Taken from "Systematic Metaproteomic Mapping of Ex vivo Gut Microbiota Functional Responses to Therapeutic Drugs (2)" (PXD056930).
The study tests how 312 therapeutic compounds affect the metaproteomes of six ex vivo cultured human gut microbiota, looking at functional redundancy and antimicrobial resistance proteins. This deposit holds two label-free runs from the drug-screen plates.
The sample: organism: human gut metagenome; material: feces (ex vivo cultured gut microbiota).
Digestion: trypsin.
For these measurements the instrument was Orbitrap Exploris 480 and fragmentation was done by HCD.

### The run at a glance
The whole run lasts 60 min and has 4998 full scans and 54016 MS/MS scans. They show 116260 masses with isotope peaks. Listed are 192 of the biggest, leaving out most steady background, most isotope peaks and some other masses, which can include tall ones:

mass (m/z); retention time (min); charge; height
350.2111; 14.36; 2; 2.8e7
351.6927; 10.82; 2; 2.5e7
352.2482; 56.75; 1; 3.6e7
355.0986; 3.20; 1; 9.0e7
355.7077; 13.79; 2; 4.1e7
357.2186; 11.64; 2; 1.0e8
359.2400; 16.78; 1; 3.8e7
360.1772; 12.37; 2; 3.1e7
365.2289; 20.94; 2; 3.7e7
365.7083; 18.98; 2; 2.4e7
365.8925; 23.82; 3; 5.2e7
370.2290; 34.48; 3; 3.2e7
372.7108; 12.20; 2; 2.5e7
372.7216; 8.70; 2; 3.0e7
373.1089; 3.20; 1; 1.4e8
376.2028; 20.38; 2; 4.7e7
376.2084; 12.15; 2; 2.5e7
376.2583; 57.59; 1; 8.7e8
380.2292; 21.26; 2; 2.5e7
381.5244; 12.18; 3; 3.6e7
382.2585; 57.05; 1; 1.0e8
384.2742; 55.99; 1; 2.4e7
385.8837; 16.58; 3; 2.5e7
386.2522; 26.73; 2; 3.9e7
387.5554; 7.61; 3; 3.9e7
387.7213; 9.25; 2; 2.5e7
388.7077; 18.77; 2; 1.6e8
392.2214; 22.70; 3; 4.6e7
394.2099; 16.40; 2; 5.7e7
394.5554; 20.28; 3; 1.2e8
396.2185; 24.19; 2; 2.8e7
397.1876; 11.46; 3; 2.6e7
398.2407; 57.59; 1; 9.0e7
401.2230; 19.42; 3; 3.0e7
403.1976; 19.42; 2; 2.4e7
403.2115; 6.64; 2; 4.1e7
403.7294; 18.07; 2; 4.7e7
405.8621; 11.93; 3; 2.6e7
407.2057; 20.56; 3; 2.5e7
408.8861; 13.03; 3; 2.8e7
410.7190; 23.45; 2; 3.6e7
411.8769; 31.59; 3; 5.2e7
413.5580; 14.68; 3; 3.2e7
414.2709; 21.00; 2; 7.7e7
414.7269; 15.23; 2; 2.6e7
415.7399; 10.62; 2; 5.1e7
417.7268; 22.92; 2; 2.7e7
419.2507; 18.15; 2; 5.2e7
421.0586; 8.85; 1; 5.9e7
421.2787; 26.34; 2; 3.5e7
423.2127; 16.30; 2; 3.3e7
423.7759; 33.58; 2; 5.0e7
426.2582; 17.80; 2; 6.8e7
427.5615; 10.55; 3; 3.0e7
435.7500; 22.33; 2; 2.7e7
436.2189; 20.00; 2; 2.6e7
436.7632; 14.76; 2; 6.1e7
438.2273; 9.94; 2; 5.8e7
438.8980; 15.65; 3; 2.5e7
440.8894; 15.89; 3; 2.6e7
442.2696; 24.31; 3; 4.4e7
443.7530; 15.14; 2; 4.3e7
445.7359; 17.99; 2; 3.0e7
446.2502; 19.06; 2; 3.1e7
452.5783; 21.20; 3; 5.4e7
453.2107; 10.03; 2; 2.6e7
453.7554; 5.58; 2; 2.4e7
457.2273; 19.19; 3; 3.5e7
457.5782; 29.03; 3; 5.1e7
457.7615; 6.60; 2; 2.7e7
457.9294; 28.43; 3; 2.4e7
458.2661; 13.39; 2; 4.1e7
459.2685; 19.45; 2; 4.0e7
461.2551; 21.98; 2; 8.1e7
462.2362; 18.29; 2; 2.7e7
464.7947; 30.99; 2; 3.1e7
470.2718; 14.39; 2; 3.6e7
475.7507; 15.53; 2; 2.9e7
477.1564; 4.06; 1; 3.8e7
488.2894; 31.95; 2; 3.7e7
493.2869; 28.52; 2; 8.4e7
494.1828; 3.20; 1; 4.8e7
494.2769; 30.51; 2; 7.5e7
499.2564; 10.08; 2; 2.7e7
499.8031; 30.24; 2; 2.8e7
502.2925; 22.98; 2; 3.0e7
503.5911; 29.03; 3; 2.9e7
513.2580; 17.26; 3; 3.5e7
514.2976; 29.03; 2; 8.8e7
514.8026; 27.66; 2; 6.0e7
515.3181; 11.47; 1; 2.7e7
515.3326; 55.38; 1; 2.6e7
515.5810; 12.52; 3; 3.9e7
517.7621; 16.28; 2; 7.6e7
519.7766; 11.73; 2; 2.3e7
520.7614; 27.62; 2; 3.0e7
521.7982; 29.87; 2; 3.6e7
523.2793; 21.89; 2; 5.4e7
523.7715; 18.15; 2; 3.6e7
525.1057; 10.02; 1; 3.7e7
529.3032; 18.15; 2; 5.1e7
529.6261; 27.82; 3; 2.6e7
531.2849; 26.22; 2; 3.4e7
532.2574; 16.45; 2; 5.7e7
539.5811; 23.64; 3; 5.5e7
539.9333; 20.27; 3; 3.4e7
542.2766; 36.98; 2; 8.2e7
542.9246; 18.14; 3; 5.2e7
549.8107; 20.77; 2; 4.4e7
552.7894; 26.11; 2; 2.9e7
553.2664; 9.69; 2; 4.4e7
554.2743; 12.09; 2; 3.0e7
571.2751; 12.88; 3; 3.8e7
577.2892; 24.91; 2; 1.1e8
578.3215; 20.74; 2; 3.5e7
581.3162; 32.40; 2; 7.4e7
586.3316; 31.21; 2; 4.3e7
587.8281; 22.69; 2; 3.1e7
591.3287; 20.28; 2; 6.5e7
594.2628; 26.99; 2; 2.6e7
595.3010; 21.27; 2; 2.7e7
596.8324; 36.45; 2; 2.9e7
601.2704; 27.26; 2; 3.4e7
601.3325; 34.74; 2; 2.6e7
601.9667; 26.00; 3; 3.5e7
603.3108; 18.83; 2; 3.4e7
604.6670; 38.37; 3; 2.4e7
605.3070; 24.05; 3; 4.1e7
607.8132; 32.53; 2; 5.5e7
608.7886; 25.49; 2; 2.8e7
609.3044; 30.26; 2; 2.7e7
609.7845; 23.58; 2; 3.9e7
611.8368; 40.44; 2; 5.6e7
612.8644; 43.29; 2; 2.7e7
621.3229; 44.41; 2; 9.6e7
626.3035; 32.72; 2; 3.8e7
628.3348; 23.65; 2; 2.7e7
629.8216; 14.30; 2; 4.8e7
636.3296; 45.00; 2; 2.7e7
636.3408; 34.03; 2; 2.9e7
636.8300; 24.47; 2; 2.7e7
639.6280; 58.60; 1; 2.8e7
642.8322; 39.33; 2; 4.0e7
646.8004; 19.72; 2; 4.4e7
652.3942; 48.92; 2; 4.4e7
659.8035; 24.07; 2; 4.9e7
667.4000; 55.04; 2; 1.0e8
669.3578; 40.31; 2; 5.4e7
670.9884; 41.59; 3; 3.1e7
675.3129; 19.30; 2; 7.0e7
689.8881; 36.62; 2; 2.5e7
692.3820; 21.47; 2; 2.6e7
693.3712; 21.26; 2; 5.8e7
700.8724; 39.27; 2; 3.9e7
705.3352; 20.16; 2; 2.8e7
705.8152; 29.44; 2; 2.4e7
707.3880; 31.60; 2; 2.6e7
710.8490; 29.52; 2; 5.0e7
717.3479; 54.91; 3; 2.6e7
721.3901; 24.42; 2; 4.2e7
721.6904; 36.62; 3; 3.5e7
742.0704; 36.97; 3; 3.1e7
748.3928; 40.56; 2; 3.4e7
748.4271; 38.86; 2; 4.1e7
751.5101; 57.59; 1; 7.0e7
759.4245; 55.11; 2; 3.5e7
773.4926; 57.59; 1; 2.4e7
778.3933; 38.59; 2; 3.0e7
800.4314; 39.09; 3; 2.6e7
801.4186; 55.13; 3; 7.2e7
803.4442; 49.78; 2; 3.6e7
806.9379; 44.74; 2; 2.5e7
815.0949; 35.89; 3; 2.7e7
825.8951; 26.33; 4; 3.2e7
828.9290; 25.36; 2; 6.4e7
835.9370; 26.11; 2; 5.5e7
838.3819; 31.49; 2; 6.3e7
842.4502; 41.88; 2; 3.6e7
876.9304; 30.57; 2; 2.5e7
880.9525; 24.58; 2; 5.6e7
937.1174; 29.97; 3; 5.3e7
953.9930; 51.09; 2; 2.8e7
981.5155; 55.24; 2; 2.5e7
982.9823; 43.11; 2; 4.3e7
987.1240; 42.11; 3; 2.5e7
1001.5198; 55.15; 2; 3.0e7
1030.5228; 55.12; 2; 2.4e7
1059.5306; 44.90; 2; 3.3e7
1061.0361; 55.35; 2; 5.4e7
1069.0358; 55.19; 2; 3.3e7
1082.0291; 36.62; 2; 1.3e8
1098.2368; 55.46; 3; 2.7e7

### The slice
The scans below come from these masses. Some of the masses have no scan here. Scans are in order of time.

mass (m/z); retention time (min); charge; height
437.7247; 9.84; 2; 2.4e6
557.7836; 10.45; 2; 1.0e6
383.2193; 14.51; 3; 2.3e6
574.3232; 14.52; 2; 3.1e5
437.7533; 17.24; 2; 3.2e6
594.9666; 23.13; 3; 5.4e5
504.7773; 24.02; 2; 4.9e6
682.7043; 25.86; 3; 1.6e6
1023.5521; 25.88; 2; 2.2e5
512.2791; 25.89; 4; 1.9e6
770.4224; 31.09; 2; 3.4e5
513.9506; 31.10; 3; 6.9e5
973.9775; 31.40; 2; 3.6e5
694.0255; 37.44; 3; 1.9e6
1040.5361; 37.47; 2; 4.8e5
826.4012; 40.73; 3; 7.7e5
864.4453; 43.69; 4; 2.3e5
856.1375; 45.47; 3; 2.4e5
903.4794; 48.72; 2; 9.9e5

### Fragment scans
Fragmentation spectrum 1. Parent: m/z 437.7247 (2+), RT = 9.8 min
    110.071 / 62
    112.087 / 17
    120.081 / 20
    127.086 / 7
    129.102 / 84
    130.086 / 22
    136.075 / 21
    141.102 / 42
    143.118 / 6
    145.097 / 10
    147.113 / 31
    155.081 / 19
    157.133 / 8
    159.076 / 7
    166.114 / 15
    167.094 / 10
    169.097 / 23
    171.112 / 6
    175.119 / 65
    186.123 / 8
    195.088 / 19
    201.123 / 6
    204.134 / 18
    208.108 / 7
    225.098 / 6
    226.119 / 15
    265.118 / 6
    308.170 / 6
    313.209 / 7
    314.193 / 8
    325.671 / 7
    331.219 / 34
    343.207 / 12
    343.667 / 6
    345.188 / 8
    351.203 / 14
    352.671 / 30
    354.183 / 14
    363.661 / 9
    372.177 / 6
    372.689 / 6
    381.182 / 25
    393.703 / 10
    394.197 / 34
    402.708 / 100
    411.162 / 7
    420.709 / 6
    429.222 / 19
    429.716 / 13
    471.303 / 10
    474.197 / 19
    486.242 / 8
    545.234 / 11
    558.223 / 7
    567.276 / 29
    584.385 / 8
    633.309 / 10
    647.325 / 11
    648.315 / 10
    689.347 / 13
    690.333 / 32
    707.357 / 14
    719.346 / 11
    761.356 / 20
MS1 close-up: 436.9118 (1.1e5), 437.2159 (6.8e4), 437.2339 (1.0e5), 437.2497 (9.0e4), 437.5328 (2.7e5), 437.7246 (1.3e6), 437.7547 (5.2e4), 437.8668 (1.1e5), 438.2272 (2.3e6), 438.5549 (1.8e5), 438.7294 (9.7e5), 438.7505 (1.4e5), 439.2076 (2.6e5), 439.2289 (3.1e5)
Assignment: IGHSEFGK, 99%
Ions assigned:
m/z 110.07: immonium H
m/z 120.08: immonium F
m/z 129.10: y(1)-H2O
m/z 130.09: y(1)-NH3
m/z 143.12: a(2)
m/z 147.11: y(1)
m/z 171.11: b(2)
m/z 186.12: y(2)-H2O
m/z 204.13: y(2)
m/z 308.17: b(3)
m/z 343.67: y(6)-H2O++
m/z 351.20: y(3)
m/z 352.67: y(6)++
m/z 372.18: y(7)-H2O++
m/z 381.18: y(7)++
m/z 411.16: internal GHSE
m/z 567.28: y(5)
m/z 761.36: y(7)

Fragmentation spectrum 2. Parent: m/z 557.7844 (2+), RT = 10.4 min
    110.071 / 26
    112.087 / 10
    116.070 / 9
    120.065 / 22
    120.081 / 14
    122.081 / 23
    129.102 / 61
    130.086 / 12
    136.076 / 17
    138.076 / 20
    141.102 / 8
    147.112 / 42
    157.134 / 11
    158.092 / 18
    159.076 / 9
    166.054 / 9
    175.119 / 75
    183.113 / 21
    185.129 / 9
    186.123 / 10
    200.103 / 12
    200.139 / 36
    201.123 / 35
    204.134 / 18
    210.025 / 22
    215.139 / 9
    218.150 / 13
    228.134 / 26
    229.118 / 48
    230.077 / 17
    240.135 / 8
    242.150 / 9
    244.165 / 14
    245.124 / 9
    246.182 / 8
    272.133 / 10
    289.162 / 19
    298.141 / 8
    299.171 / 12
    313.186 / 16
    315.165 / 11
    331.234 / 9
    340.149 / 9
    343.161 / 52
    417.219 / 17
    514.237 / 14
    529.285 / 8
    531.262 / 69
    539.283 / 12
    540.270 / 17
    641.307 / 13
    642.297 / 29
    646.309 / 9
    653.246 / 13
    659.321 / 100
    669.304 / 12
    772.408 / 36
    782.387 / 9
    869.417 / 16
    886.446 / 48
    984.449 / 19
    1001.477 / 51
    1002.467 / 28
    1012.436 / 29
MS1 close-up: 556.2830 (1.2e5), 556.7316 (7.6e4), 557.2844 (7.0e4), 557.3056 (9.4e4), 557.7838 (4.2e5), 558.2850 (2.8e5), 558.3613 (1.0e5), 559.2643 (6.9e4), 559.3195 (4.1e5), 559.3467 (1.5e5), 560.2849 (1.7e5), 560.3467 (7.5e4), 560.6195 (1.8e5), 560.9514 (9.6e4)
Assignment: LDNLQNQNR, 99%
Ions assigned:
m/z 112.09: immonium R-NH3
m/z 158.09: y(1)-NH3
m/z 175.12: y(1)
m/z 200.14: internal NL-CO
m/z 201.12: a(2)
m/z 228.13: internal NL
m/z 229.12: b(2)
m/z 230.08: internal DN
m/z 242.15: internal LQ
m/z 272.13: y(2)-NH3
m/z 289.16: y(2)
m/z 315.17: a(3)
m/z 343.16: b(3)
m/z 417.22: y(3)
m/z 514.24: y(4)-NH3
m/z 531.26: y(4)
m/z 642.30: y(5)-NH3
m/z 659.32: y(5)
m/z 772.41: y(6)
m/z 869.42: y(7)-NH3
m/z 886.45: y(7)
m/z 984.45: y(8)-NH3
m/z 1001.48: y(8)

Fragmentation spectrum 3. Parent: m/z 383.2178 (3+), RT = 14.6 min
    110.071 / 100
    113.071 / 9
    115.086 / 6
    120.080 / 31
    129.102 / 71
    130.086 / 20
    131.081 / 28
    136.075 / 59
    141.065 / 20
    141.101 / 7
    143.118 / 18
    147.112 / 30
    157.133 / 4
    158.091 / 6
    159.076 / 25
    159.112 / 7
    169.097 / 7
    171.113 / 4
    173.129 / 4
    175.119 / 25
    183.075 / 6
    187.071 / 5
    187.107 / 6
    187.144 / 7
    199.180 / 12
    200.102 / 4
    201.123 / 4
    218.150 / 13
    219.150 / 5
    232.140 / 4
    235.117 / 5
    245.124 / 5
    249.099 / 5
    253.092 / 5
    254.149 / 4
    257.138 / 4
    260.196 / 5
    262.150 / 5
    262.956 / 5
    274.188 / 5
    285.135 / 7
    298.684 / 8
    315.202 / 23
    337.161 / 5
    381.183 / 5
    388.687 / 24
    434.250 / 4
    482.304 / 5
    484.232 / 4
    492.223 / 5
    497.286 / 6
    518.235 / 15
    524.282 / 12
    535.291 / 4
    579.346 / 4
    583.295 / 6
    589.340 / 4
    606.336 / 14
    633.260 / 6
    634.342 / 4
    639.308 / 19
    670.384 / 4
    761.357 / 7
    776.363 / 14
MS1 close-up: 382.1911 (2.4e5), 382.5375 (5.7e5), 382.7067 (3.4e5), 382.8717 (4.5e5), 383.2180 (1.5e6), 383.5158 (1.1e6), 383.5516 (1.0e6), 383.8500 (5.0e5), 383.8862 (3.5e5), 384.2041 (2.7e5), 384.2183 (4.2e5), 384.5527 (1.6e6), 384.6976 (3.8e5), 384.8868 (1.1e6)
Assignment: AQHFVIHPAK, 99%
Ions assigned:
m/z 110.07: immonium H
m/z 120.08: immonium F
m/z 129.10: y(1)-H2O
m/z 130.09: y(1)-NH3
m/z 147.11: y(1)
m/z 183.08: b(2)-NH3
m/z 200.10: b(2)
m/z 201.12: y(2)-NH3
m/z 218.15: y(2)
m/z 315.20: y(3)
m/z 337.16: b(3)
m/z 434.25: y(4)-H2O
m/z 484.23: b(4)
m/z 497.29: internal HFVI
m/z 583.30: b(5)

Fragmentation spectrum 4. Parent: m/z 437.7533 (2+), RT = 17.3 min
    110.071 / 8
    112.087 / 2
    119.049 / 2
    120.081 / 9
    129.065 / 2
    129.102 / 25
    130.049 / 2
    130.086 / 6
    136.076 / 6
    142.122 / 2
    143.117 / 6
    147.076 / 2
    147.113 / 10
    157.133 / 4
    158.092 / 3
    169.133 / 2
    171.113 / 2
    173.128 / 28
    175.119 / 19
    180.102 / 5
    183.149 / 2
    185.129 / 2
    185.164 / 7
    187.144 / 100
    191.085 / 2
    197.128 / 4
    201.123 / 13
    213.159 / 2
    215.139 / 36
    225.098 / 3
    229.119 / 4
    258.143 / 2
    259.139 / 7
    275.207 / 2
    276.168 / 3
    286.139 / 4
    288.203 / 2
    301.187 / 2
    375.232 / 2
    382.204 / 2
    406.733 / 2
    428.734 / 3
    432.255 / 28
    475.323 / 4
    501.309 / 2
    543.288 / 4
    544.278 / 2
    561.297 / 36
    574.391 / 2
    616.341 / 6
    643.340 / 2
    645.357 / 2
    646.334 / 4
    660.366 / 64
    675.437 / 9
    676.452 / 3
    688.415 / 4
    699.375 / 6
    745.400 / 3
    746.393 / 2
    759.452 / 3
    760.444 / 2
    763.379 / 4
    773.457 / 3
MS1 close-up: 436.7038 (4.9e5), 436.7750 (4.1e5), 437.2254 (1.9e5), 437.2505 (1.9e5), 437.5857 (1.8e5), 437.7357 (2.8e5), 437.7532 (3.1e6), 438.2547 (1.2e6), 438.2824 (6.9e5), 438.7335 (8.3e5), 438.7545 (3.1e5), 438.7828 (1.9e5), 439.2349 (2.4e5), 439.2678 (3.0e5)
Assignment: TLVEGVTR, 99%
Ions assigned:
m/z 112.09: immonium R-NH3
m/z 158.09: y(1)-NH3
m/z 173.13: internal VT-CO
m/z 175.12: y(1)
m/z 185.16: internal LV-CO
m/z 187.14: a(2)
m/z 197.13: b(2)-H2O
m/z 201.12: internal VT
m/z 213.16: internal LV
m/z 215.14: b(2)
m/z 229.12: internal VE
m/z 258.14: internal GVT
m/z 259.14: y(2)-NH3
m/z 276.17: y(2)
m/z 286.14: internal VEG
m/z 375.23: y(3)
m/z 432.26: y(4)
m/z 543.29: y(5)-H2O
m/z 561.30: y(5)
m/z 643.34: y(6)-NH3
m/z 660.37: y(6)
m/z 773.46: y(7)

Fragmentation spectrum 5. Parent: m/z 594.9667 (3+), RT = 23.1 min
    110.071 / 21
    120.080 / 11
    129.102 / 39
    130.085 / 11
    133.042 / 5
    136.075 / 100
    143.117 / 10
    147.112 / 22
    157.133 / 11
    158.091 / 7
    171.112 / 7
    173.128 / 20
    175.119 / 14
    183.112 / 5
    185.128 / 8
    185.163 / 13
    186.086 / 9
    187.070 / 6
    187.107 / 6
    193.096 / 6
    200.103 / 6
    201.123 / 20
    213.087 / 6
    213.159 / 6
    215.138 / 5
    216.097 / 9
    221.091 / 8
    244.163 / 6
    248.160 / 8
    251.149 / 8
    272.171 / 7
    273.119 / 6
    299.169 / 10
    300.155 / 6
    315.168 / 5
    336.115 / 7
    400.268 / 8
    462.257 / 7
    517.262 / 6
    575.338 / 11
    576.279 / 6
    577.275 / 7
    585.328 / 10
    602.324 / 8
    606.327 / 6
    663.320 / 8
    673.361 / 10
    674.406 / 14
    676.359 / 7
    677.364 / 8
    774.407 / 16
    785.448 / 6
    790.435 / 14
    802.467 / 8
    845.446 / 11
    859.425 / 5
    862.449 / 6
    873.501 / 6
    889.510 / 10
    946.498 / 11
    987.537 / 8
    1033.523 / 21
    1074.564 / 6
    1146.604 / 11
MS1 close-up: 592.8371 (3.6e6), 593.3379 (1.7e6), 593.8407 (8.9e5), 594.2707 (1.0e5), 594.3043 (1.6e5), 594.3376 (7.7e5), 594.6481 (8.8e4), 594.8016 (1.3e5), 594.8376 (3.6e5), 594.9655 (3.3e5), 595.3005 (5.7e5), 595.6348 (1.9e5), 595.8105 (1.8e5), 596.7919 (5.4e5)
Assignment: YGDTTVLSTATASDKPR, 99%
Ions assigned:
m/z 136.08: immonium Y
m/z 158.09: y(1)-NH3
m/z 175.12: y(1)
m/z 193.10: a(2)
m/z 221.09: b(2)
m/z 272.17: y(2)
m/z 336.12: b(3)
m/z 400.27: y(3)
m/z 517.26: y(10)++
m/z 602.32: y(5)
m/z 673.36: y(6)
m/z 774.41: y(7)
m/z 845.45: y(8)
m/z 946.50: y(9)
m/z 1033.52: y(10)
m/z 1146.60: y(11)

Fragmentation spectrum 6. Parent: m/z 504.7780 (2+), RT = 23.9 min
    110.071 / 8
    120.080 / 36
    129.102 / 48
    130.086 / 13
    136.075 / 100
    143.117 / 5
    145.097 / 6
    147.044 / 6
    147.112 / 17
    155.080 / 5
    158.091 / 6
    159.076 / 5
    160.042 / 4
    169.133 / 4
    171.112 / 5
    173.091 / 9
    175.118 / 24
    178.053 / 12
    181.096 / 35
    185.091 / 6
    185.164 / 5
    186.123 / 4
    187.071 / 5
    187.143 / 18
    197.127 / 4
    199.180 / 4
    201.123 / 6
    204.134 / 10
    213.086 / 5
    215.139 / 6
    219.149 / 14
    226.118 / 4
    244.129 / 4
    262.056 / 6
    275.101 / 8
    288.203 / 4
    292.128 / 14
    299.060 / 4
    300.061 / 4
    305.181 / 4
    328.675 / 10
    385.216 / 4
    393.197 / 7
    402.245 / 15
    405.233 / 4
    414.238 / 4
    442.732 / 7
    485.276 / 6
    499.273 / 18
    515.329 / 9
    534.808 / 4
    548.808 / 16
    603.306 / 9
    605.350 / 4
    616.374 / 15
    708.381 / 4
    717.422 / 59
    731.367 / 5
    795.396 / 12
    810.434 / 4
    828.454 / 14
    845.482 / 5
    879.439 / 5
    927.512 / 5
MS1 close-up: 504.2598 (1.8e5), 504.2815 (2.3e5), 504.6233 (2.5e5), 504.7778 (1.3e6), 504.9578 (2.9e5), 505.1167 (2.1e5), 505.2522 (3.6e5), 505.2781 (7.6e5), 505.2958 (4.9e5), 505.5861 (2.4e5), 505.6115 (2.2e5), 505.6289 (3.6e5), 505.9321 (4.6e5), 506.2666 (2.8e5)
Assignment: YQTTLGGLR, 99%
Ions assigned:
m/z 136.08: immonium Y
m/z 158.09: y(1)-NH3
m/z 175.12: y(1)
m/z 275.10: b(2)-NH3
m/z 288.20: y(2)
m/z 292.13: b(2)
m/z 385.22: y(4)-NH3
m/z 402.25: y(4)
m/z 414.24: y(8)-H2O++
m/z 515.33: y(5)
m/z 616.37: y(6)
m/z 717.42: y(7)
m/z 828.45: y(8)-NH3
m/z 845.48: y(8)

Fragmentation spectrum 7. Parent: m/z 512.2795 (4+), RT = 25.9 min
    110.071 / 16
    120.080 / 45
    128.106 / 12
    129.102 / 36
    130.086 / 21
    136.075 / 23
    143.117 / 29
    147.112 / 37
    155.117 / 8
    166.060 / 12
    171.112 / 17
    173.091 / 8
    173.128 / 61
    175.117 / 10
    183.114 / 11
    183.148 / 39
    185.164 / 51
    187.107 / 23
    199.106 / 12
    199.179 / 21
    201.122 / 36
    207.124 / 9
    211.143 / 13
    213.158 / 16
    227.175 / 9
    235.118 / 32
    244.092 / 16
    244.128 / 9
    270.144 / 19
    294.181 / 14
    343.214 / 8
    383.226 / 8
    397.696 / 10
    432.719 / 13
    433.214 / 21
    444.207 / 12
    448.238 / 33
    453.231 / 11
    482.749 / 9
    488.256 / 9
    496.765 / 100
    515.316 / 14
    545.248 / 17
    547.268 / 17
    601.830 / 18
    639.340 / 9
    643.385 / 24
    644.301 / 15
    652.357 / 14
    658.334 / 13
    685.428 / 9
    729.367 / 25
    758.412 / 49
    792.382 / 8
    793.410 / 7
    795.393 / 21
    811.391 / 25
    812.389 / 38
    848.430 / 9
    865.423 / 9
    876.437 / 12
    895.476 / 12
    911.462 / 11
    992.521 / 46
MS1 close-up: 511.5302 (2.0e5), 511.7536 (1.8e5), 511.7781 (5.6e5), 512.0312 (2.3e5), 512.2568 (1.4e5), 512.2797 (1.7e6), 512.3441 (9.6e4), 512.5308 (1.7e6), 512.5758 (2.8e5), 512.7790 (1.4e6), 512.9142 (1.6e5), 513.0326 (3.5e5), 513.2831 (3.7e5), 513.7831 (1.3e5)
Assignment: VTSIQDVTPIPHN(deam)GVRPSK, 90%
Ions assigned:
m/z 110.07: immonium H
m/z 129.10: y(1)-H2O
m/z 130.09: y(1)-NH3
m/z 147.11: y(1)
m/z 173.13: a(2)
m/z 183.11: b(2)-H2O
m/z 201.12: b(2)
m/z 270.14: b(3)-H2O
m/z 383.23: b(4)-H2O
m/z 444.21: internal SIQD
m/z 448.24: y(8)++
m/z 488.26: y(9)-NH3++
m/z 496.77: y(9)++
m/z 601.83: y(11)++
m/z 643.39: y(6)
m/z 652.36: y(12)++
m/z 758.41: y(7)
m/z 895.48: y(8)
m/z 992.52: y(9)

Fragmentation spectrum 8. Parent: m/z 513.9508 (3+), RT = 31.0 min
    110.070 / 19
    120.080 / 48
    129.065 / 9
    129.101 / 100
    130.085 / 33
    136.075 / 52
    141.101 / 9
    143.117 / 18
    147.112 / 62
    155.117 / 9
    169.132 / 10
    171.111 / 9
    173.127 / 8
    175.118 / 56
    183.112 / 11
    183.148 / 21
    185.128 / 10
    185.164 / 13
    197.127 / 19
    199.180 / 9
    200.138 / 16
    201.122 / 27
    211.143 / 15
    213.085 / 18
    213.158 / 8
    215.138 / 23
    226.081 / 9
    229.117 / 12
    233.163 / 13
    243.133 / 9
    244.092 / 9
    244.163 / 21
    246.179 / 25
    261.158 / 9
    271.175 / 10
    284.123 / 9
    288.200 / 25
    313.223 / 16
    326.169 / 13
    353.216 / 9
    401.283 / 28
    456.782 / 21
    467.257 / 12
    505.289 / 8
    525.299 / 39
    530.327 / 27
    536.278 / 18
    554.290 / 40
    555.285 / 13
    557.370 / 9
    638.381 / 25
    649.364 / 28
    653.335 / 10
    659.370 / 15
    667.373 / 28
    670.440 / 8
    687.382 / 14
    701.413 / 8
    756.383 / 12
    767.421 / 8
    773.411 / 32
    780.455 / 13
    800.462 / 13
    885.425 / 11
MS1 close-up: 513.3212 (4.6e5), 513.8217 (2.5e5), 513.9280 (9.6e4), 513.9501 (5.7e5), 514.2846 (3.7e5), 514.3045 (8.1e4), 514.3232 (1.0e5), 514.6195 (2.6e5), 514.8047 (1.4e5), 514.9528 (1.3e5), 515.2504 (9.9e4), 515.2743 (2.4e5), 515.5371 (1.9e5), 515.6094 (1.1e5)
Assignment: KLAPDLENEEILR, 99%
Ions assigned:
m/z 175.12: y(1)
m/z 197.13: b(4)-NH3++
m/z 271.18: y(2)-NH3
m/z 284.12: internal APD
m/z 288.20: y(2)
m/z 313.22: b(3)
m/z 326.17: internal PDL
m/z 401.28: y(3)
m/z 525.30: b(5)
m/z 530.33: y(4)
m/z 638.38: b(6)
m/z 659.37: y(5)
m/z 756.38: y(6)-NH3
m/z 767.42: b(7)
m/z 773.41: y(6)
m/z 885.43: y(7)-NH3

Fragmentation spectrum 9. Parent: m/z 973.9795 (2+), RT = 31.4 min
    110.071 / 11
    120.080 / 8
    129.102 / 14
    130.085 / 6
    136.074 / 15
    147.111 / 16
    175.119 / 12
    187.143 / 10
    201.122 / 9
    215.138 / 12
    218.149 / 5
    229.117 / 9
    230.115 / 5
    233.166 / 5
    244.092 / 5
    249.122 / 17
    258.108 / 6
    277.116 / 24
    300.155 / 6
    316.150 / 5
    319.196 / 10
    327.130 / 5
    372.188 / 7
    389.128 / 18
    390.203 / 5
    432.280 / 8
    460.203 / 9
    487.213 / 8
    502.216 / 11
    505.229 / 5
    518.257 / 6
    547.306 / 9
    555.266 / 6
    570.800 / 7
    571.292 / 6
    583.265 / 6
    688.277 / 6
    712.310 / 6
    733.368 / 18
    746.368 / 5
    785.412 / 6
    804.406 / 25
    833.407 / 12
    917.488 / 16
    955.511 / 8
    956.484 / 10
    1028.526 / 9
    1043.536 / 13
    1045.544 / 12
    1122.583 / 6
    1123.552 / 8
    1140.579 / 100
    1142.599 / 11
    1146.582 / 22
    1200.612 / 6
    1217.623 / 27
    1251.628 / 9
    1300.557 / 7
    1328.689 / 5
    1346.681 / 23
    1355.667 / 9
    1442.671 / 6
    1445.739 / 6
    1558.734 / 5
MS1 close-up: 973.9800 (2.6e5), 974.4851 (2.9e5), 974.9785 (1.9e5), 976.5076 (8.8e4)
Assignment: EFIDSSQPPLSEVNQEK, 90%
Ions assigned:
m/z 120.08: immonium F
m/z 129.10: y(1)-H2O
m/z 130.09: y(1)-NH3
m/z 147.11: y(1)
m/z 249.12: a(2)
m/z 277.12: b(2)
m/z 316.15: internal IDS
m/z 372.19: b(3)-H2O
m/z 390.20: b(3)
m/z 487.21: b(4)-H2O
m/z 505.23: b(4)
m/z 518.26: y(4)
m/z 570.80: y(10)++
m/z 746.37: y(6)
m/z 833.41: y(7)
m/z 1043.54: y(9)
m/z 1122.58: y(10)-H2O
m/z 1123.55: y(10)-NH3
m/z 1140.58: y(10)
m/z 1251.63: y(11)-NH3
m/z 1355.67: y(12)

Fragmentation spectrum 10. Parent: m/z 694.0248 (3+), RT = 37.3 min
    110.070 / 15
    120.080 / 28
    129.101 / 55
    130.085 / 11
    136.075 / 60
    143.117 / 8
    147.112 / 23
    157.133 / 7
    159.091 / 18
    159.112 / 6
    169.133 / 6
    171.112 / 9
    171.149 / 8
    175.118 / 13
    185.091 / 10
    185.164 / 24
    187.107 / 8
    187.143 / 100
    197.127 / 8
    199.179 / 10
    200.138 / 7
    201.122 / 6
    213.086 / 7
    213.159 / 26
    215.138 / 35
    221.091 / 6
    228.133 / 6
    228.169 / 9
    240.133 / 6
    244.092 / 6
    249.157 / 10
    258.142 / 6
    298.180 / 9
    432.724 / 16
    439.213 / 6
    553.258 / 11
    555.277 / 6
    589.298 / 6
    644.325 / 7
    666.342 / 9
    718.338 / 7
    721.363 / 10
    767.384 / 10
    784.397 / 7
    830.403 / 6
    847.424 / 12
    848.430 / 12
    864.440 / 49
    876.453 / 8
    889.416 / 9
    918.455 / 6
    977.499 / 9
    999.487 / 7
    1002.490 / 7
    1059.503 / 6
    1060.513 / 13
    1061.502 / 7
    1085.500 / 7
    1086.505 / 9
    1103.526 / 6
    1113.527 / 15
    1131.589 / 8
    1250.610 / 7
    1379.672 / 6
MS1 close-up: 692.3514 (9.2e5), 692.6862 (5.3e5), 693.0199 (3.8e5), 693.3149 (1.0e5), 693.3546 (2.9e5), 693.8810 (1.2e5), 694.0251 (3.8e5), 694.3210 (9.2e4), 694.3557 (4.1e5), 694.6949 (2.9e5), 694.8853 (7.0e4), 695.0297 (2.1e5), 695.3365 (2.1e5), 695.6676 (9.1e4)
Assignment: TIATWKEGDTLPTLNYEK, 99%
Ions assigned:
m/z 129.10: y(1)-H2O
m/z 130.09: y(1)-NH3
m/z 136.08: immonium Y
m/z 147.11: y(1)
m/z 159.09: immonium W
m/z 187.14: a(2)
m/z 197.13: b(2)-H2O
m/z 200.14: internal LN-CO
m/z 215.14: b(2)
m/z 228.13: internal LN
m/z 258.14: y(2)-H2O
m/z 432.72: y(7)++
m/z 439.21: y(3)
m/z 553.26: y(4)
m/z 589.30: internal PTLNY
m/z 666.34: y(5)
m/z 718.34: internal PTLNYE
m/z 767.38: y(6)
m/z 847.42: y(14)++
m/z 864.44: y(7)
m/z 889.42: y(15)-NH3++
m/z 1002.49: b(9)
m/z 1085.50: b(10)-H2O
m/z 1086.51: b(10)-NH3
m/z 1103.53: b(10)
m/z 1250.61: y(11)
m/z 1379.67: y(12)

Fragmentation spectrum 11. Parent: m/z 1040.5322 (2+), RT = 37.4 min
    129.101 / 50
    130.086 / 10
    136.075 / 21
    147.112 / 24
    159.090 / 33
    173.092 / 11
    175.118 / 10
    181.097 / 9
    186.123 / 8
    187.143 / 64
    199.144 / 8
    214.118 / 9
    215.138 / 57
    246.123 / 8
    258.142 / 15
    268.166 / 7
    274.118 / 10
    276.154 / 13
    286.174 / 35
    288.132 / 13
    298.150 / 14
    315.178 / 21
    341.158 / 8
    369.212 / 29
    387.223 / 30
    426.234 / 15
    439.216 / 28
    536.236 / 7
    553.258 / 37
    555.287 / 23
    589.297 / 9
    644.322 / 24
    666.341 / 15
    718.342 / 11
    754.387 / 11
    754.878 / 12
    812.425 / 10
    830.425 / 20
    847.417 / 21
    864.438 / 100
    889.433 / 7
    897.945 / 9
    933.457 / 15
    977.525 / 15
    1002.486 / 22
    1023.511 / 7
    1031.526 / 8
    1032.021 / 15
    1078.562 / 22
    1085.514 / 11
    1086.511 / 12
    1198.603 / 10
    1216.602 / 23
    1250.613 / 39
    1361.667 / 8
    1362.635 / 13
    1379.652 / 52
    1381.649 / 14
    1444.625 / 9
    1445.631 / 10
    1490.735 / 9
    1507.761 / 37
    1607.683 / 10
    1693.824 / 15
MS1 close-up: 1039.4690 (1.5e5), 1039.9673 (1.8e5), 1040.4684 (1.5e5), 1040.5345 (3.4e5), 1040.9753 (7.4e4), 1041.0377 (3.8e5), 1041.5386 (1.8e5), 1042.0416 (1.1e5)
Same neutral mass as scan 10, at another charge and at about the same time. The peaks in common include scan 10's y(1), y(3), y(4), y(5), y(7), y(11), y(12) and y(14)++.
Assignment: TIATWKEGDTLPTLNYEK, 99%
Ions assigned:
m/z 129.10: y(1)-H2O
m/z 130.09: y(1)-NH3
m/z 136.08: immonium Y
m/z 147.11: y(1)
m/z 159.09: immonium W
m/z 173.09: internal AT
m/z 187.14: a(2)
m/z 215.14: b(2)
m/z 258.14: y(2)-H2O
m/z 268.17: b(3)-H2O
m/z 276.15: y(2)
m/z 286.17: b(3)
m/z 288.13: internal TW
m/z 315.18: internal WK
m/z 369.21: b(4)-H2O
m/z 387.22: b(4)
m/z 426.23: internal PTLN
m/z 439.22: y(3)
m/z 536.24: y(4)-NH3
m/z 553.26: y(4)
m/z 555.29: b(5)-H2O
m/z 589.30: internal PTLNY
m/z 666.34: y(5)
m/z 754.39: y(13)++
m/z 812.43: b(7)-H2O
m/z 830.43: b(7)
m/z 847.42: y(14)++
m/z 864.44: y(7)
m/z 889.43: y(15)-NH3++
m/z 897.95: y(15)++
m/z 933.46: y(16)++
m/z 977.53: y(8)
m/z 1002.49: b(9)
m/z 1031.53: prec-H2O++
m/z 1032.02: prec-NH3++
m/z 1078.56: y(9)
m/z 1085.51: b(10)-H2O
m/z 1086.51: b(10)-NH3
m/z 1198.60: b(11)-H2O
m/z 1216.60: b(11)
m/z 1250.61: y(11)
m/z 1361.67: y(12)-H2O
m/z 1362.64: y(12)-NH3
m/z 1379.65: y(12)
m/z 1490.74: y(13)-NH3
m/z 1507.76: y(13)
m/z 1693.82: y(14)

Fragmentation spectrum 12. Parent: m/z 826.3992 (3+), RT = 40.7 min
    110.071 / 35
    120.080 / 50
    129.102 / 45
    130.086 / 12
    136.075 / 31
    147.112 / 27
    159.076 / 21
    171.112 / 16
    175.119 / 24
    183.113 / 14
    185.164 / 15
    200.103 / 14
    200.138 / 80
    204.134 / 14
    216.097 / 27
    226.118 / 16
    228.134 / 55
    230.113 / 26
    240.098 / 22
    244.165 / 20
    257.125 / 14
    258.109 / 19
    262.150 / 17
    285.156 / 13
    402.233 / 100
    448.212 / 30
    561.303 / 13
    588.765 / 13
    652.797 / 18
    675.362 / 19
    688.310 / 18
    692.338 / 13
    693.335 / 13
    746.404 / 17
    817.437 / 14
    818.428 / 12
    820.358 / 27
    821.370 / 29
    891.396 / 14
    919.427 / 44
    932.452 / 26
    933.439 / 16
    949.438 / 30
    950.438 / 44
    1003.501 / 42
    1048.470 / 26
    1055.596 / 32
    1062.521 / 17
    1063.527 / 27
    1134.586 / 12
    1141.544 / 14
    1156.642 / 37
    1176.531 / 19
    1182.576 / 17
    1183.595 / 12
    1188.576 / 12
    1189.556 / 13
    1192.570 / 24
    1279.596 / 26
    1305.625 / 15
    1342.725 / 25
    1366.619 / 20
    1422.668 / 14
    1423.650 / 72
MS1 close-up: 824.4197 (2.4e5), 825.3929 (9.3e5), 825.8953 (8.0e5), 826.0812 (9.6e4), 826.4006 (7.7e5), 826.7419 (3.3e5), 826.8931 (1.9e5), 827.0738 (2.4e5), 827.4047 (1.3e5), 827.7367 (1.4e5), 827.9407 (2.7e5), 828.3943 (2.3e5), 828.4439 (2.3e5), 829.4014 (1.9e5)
Assignment: SFFHTEAVEQQAVADAASSVPTGK, 99%
Ions assigned:
m/z 110.07: immonium H
m/z 120.08: immonium F
m/z 129.10: y(1)-H2O
m/z 130.09: y(1)-NH3
m/z 147.11: y(1)
m/z 204.13: y(2)
m/z 230.11: internal AAS
m/z 258.11: internal ADA
m/z 402.23: y(4)
m/z 588.77: b(10)++
m/z 652.80: b(11)++
m/z 675.36: y(7)
m/z 688.31: b(12)++
m/z 746.40: y(8)
m/z 817.44: y(9)
m/z 820.36: b(7)
m/z 919.43: b(8)
m/z 932.45: y(10)
m/z 1003.50: y(11)
m/z 1048.47: b(9)
m/z 1176.53: b(10)

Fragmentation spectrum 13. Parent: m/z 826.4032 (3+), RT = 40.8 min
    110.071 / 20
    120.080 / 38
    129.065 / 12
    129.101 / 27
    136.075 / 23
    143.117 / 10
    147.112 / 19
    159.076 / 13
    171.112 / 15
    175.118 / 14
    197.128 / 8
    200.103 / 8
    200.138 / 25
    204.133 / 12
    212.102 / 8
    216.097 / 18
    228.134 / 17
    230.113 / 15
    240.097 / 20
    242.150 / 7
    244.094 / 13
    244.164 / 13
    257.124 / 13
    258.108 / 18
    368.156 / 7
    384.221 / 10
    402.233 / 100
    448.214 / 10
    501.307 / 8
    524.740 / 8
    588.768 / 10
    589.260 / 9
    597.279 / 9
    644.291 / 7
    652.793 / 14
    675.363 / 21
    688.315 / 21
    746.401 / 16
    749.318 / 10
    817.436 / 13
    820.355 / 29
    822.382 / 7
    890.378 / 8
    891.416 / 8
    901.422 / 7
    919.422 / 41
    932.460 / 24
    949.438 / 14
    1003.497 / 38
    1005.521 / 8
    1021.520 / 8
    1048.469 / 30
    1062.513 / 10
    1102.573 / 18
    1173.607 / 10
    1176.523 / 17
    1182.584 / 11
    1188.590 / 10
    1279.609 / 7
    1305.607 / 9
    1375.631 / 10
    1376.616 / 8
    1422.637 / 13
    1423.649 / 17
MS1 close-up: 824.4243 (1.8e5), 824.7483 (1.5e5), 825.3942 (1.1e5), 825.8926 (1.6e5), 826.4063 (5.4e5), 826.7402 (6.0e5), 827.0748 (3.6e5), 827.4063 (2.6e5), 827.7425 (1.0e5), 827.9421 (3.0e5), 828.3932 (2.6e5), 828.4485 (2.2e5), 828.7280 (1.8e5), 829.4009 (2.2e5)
Same precursor as scan 12 and at about the same time. Recurring here: that scan's y(1), y(2), y(4), y(7), y(8), y(9), y(10) and y(11).
Assignment: SFFHTEAVEQQAVADAASSVPTGK, 99%
Ions assigned:
m/z 110.07: immonium H
m/z 120.08: immonium F
m/z 129.10: y(1)-H2O
m/z 143.12: internal AV-CO
m/z 147.11: y(1)
m/z 159.08: internal AS
m/z 171.11: internal AV
m/z 197.13: internal VP
m/z 200.10: internal QA
m/z 204.13: y(2)
m/z 212.10: internal AAS-H2O
m/z 230.11: internal AAS
m/z 240.10: internal EQ-H2O
m/z 242.15: y(5)-H2O++
m/z 257.12: internal QQ
m/z 258.11: internal EQ
m/z 368.16: internal HTE
m/z 384.22: y(4)-H2O
m/z 402.23: y(4)
m/z 501.31: y(5)
m/z 524.74: b(9)++
m/z 588.77: b(10)++
m/z 644.29: b(11)-NH3++
m/z 652.79: b(11)++
m/z 675.36: y(7)
m/z 688.32: b(12)++
m/z 746.40: y(8)
m/z 749.32: b(6)
m/z 817.44: y(9)
m/z 820.36: b(7)
m/z 901.42: b(8)-H2O
m/z 919.42: b(8)
m/z 932.46: y(10)
m/z 1003.50: y(11)
m/z 1048.47: b(9)
m/z 1102.57: y(12)
m/z 1173.61: y(13)
m/z 1176.52: b(10)
m/z 1375.63: b(12)

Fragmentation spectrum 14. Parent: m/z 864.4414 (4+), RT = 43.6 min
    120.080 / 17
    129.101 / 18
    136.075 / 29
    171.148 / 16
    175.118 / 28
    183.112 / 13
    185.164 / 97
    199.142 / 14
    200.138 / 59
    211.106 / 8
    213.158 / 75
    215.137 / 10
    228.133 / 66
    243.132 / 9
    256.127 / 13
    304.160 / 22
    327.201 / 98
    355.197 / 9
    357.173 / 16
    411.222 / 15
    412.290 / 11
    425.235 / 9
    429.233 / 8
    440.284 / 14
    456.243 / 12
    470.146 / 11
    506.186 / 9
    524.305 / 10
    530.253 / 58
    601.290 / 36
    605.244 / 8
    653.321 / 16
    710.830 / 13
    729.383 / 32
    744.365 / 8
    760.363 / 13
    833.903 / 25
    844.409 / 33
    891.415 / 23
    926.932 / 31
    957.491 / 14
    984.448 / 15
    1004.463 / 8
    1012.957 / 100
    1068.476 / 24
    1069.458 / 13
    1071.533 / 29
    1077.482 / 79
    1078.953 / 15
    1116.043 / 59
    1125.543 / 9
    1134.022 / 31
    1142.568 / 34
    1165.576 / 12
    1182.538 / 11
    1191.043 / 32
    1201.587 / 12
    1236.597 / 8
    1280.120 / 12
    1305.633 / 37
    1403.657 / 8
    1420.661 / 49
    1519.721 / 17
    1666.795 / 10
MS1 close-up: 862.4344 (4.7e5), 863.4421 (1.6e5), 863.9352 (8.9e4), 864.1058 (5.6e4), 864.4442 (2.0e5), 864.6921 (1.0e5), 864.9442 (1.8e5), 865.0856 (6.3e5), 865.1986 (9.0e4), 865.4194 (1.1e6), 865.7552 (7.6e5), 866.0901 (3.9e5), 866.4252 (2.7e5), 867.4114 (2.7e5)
Assignment: VVETLPSAVSAAVPTQALAEEAEKKADAEESSAR, 60%
Ions assigned:
m/z 171.15: a(2)
m/z 175.12: y(1)
m/z 199.14: b(2)
m/z 411.22: b(4)-H2O
m/z 429.23: b(4)
m/z 524.31: b(5)-H2O
m/z 744.37: y(21)+++
m/z 1116.04: y(21)++
m/z 1165.58: y(22)++
m/z 1236.60: y(24)++
m/z 1280.12: y(25)++

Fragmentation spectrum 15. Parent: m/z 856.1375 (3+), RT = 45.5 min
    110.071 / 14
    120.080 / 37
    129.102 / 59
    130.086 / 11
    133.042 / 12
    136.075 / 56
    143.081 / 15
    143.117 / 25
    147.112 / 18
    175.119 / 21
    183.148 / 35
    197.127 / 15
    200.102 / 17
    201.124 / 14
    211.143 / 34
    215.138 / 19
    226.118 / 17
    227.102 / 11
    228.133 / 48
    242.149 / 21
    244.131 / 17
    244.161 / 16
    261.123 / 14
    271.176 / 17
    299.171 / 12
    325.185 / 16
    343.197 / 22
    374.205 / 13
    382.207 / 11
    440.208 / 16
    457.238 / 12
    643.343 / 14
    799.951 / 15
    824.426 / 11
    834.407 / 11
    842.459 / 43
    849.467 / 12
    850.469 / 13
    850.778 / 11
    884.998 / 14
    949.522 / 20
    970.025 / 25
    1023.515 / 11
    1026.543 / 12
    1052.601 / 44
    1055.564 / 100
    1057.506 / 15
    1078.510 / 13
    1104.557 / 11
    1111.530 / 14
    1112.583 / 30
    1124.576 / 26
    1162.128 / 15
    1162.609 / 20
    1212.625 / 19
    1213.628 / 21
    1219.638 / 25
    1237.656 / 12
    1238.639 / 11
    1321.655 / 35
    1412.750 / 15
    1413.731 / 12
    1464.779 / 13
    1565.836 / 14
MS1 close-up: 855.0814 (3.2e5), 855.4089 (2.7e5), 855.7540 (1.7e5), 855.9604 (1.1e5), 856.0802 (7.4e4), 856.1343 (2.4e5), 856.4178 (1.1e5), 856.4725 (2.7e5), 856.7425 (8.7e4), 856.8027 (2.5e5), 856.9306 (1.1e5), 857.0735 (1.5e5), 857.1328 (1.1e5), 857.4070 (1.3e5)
Assignment: AAVTATLPIYTGGLITAQQNALNHK, 90%
Ions assigned:
m/z 110.07: immonium H
m/z 129.10: y(1)-H2O
m/z 130.09: y(1)-NH3
m/z 136.08: immonium Y
m/z 143.08: b(2)
m/z 147.11: y(1)
m/z 228.13: internal GGL
m/z 242.15: b(3)
m/z 299.17: internal NAL
m/z 325.19: b(4)-H2O
m/z 343.20: b(4)
m/z 374.21: internal PIY
m/z 970.03: y(18)++
m/z 1124.58: y(10)
m/z 1237.66: y(11)
m/z 1464.78: y(14)
m/z 1565.84: y(15)

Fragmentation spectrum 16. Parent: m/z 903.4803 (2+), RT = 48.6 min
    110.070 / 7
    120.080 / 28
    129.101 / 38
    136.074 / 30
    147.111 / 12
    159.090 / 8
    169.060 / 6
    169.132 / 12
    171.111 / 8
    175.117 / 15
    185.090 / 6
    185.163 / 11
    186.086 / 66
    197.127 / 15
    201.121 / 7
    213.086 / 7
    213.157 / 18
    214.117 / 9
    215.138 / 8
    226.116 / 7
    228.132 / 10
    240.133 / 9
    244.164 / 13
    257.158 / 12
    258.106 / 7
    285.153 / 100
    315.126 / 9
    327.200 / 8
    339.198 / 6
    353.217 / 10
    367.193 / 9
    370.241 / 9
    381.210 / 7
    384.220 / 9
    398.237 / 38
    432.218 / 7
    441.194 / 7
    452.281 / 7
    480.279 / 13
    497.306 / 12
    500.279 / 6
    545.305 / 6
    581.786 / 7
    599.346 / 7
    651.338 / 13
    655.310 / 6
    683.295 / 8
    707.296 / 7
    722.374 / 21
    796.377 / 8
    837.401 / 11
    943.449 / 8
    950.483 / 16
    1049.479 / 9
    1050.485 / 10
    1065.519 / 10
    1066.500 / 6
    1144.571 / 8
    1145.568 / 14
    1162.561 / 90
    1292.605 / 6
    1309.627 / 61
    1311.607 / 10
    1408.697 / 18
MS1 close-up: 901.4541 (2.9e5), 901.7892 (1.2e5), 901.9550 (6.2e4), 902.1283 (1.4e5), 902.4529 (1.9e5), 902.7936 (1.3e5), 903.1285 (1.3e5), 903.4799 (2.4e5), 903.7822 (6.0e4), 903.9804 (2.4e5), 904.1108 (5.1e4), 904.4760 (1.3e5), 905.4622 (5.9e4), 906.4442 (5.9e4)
Assignment: ANVLVFPDLDAGNIGYK, 99%
Ions assigned:
m/z 120.08: immonium F
m/z 129.10: y(1)-H2O
m/z 136.07: immonium Y
m/z 147.11: y(1)
m/z 169.06: b(2)-NH3
m/z 171.11: internal IG
m/z 185.09: internal PD-CO
m/z 185.16: internal VL-CO
m/z 186.09: b(2)
m/z 213.09: internal PD
m/z 213.16: internal VL
m/z 214.12: internal NV
m/z 228.13: internal NI
m/z 257.16: a(3)
m/z 285.15: b(3)
m/z 327.20: internal NVL
m/z 367.19: y(3)
m/z 370.24: a(4)
m/z 381.21: b(4)-NH3
m/z 398.24: b(4)
m/z 441.19: internal PDLD
m/z 480.28: y(4)
m/z 497.31: b(5)
m/z 581.79: y(11)++
m/z 651.34: y(6)
m/z 722.37: y(7)
m/z 837.40: y(8)
m/z 950.48: y(9)
m/z 1065.52: y(10)
m/z 1162.56: y(11)
m/z 1292.61: y(12)-NH3
m/z 1309.63: y(12)
m/z 1408.70: y(13)

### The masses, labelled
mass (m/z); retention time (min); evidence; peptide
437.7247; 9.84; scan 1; IGHSEFGK
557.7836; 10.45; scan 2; LDNLQNQNR
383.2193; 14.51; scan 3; AQHFVIHPAK
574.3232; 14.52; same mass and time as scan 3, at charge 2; AQHFVIHPAK
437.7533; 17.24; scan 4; TLVEGVTR
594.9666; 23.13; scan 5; YGDTTVLSTATASDKPR
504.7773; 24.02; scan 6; YQTTLGGLR
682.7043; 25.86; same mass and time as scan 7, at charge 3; VTSIQDVTPIPHN(deam)GVRPSK
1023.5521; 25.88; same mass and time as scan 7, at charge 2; VTSIQDVTPIPHN(deam)GVRPSK
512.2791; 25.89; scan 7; VTSIQDVTPIPHN(deam)GVRPSK
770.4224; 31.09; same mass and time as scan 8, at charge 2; KLAPDLENEEILR
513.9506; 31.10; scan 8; KLAPDLENEEILR
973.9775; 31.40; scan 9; EFIDSSQPPLSEVNQEK
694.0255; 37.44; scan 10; TIATWKEGDTLPTLNYEK
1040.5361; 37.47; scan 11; TIATWKEGDTLPTLNYEK
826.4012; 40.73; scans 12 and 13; SFFHTEAVEQQAVADAASSVPTGK
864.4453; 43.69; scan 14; VVETLPSAVSAAVPTQALAEEAEKKADAEESSAR (uncertain)
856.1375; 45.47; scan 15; AAVTATLPIYTGGLITAQQNALNHK
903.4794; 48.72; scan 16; ANVLVFPDLDAGNIGYK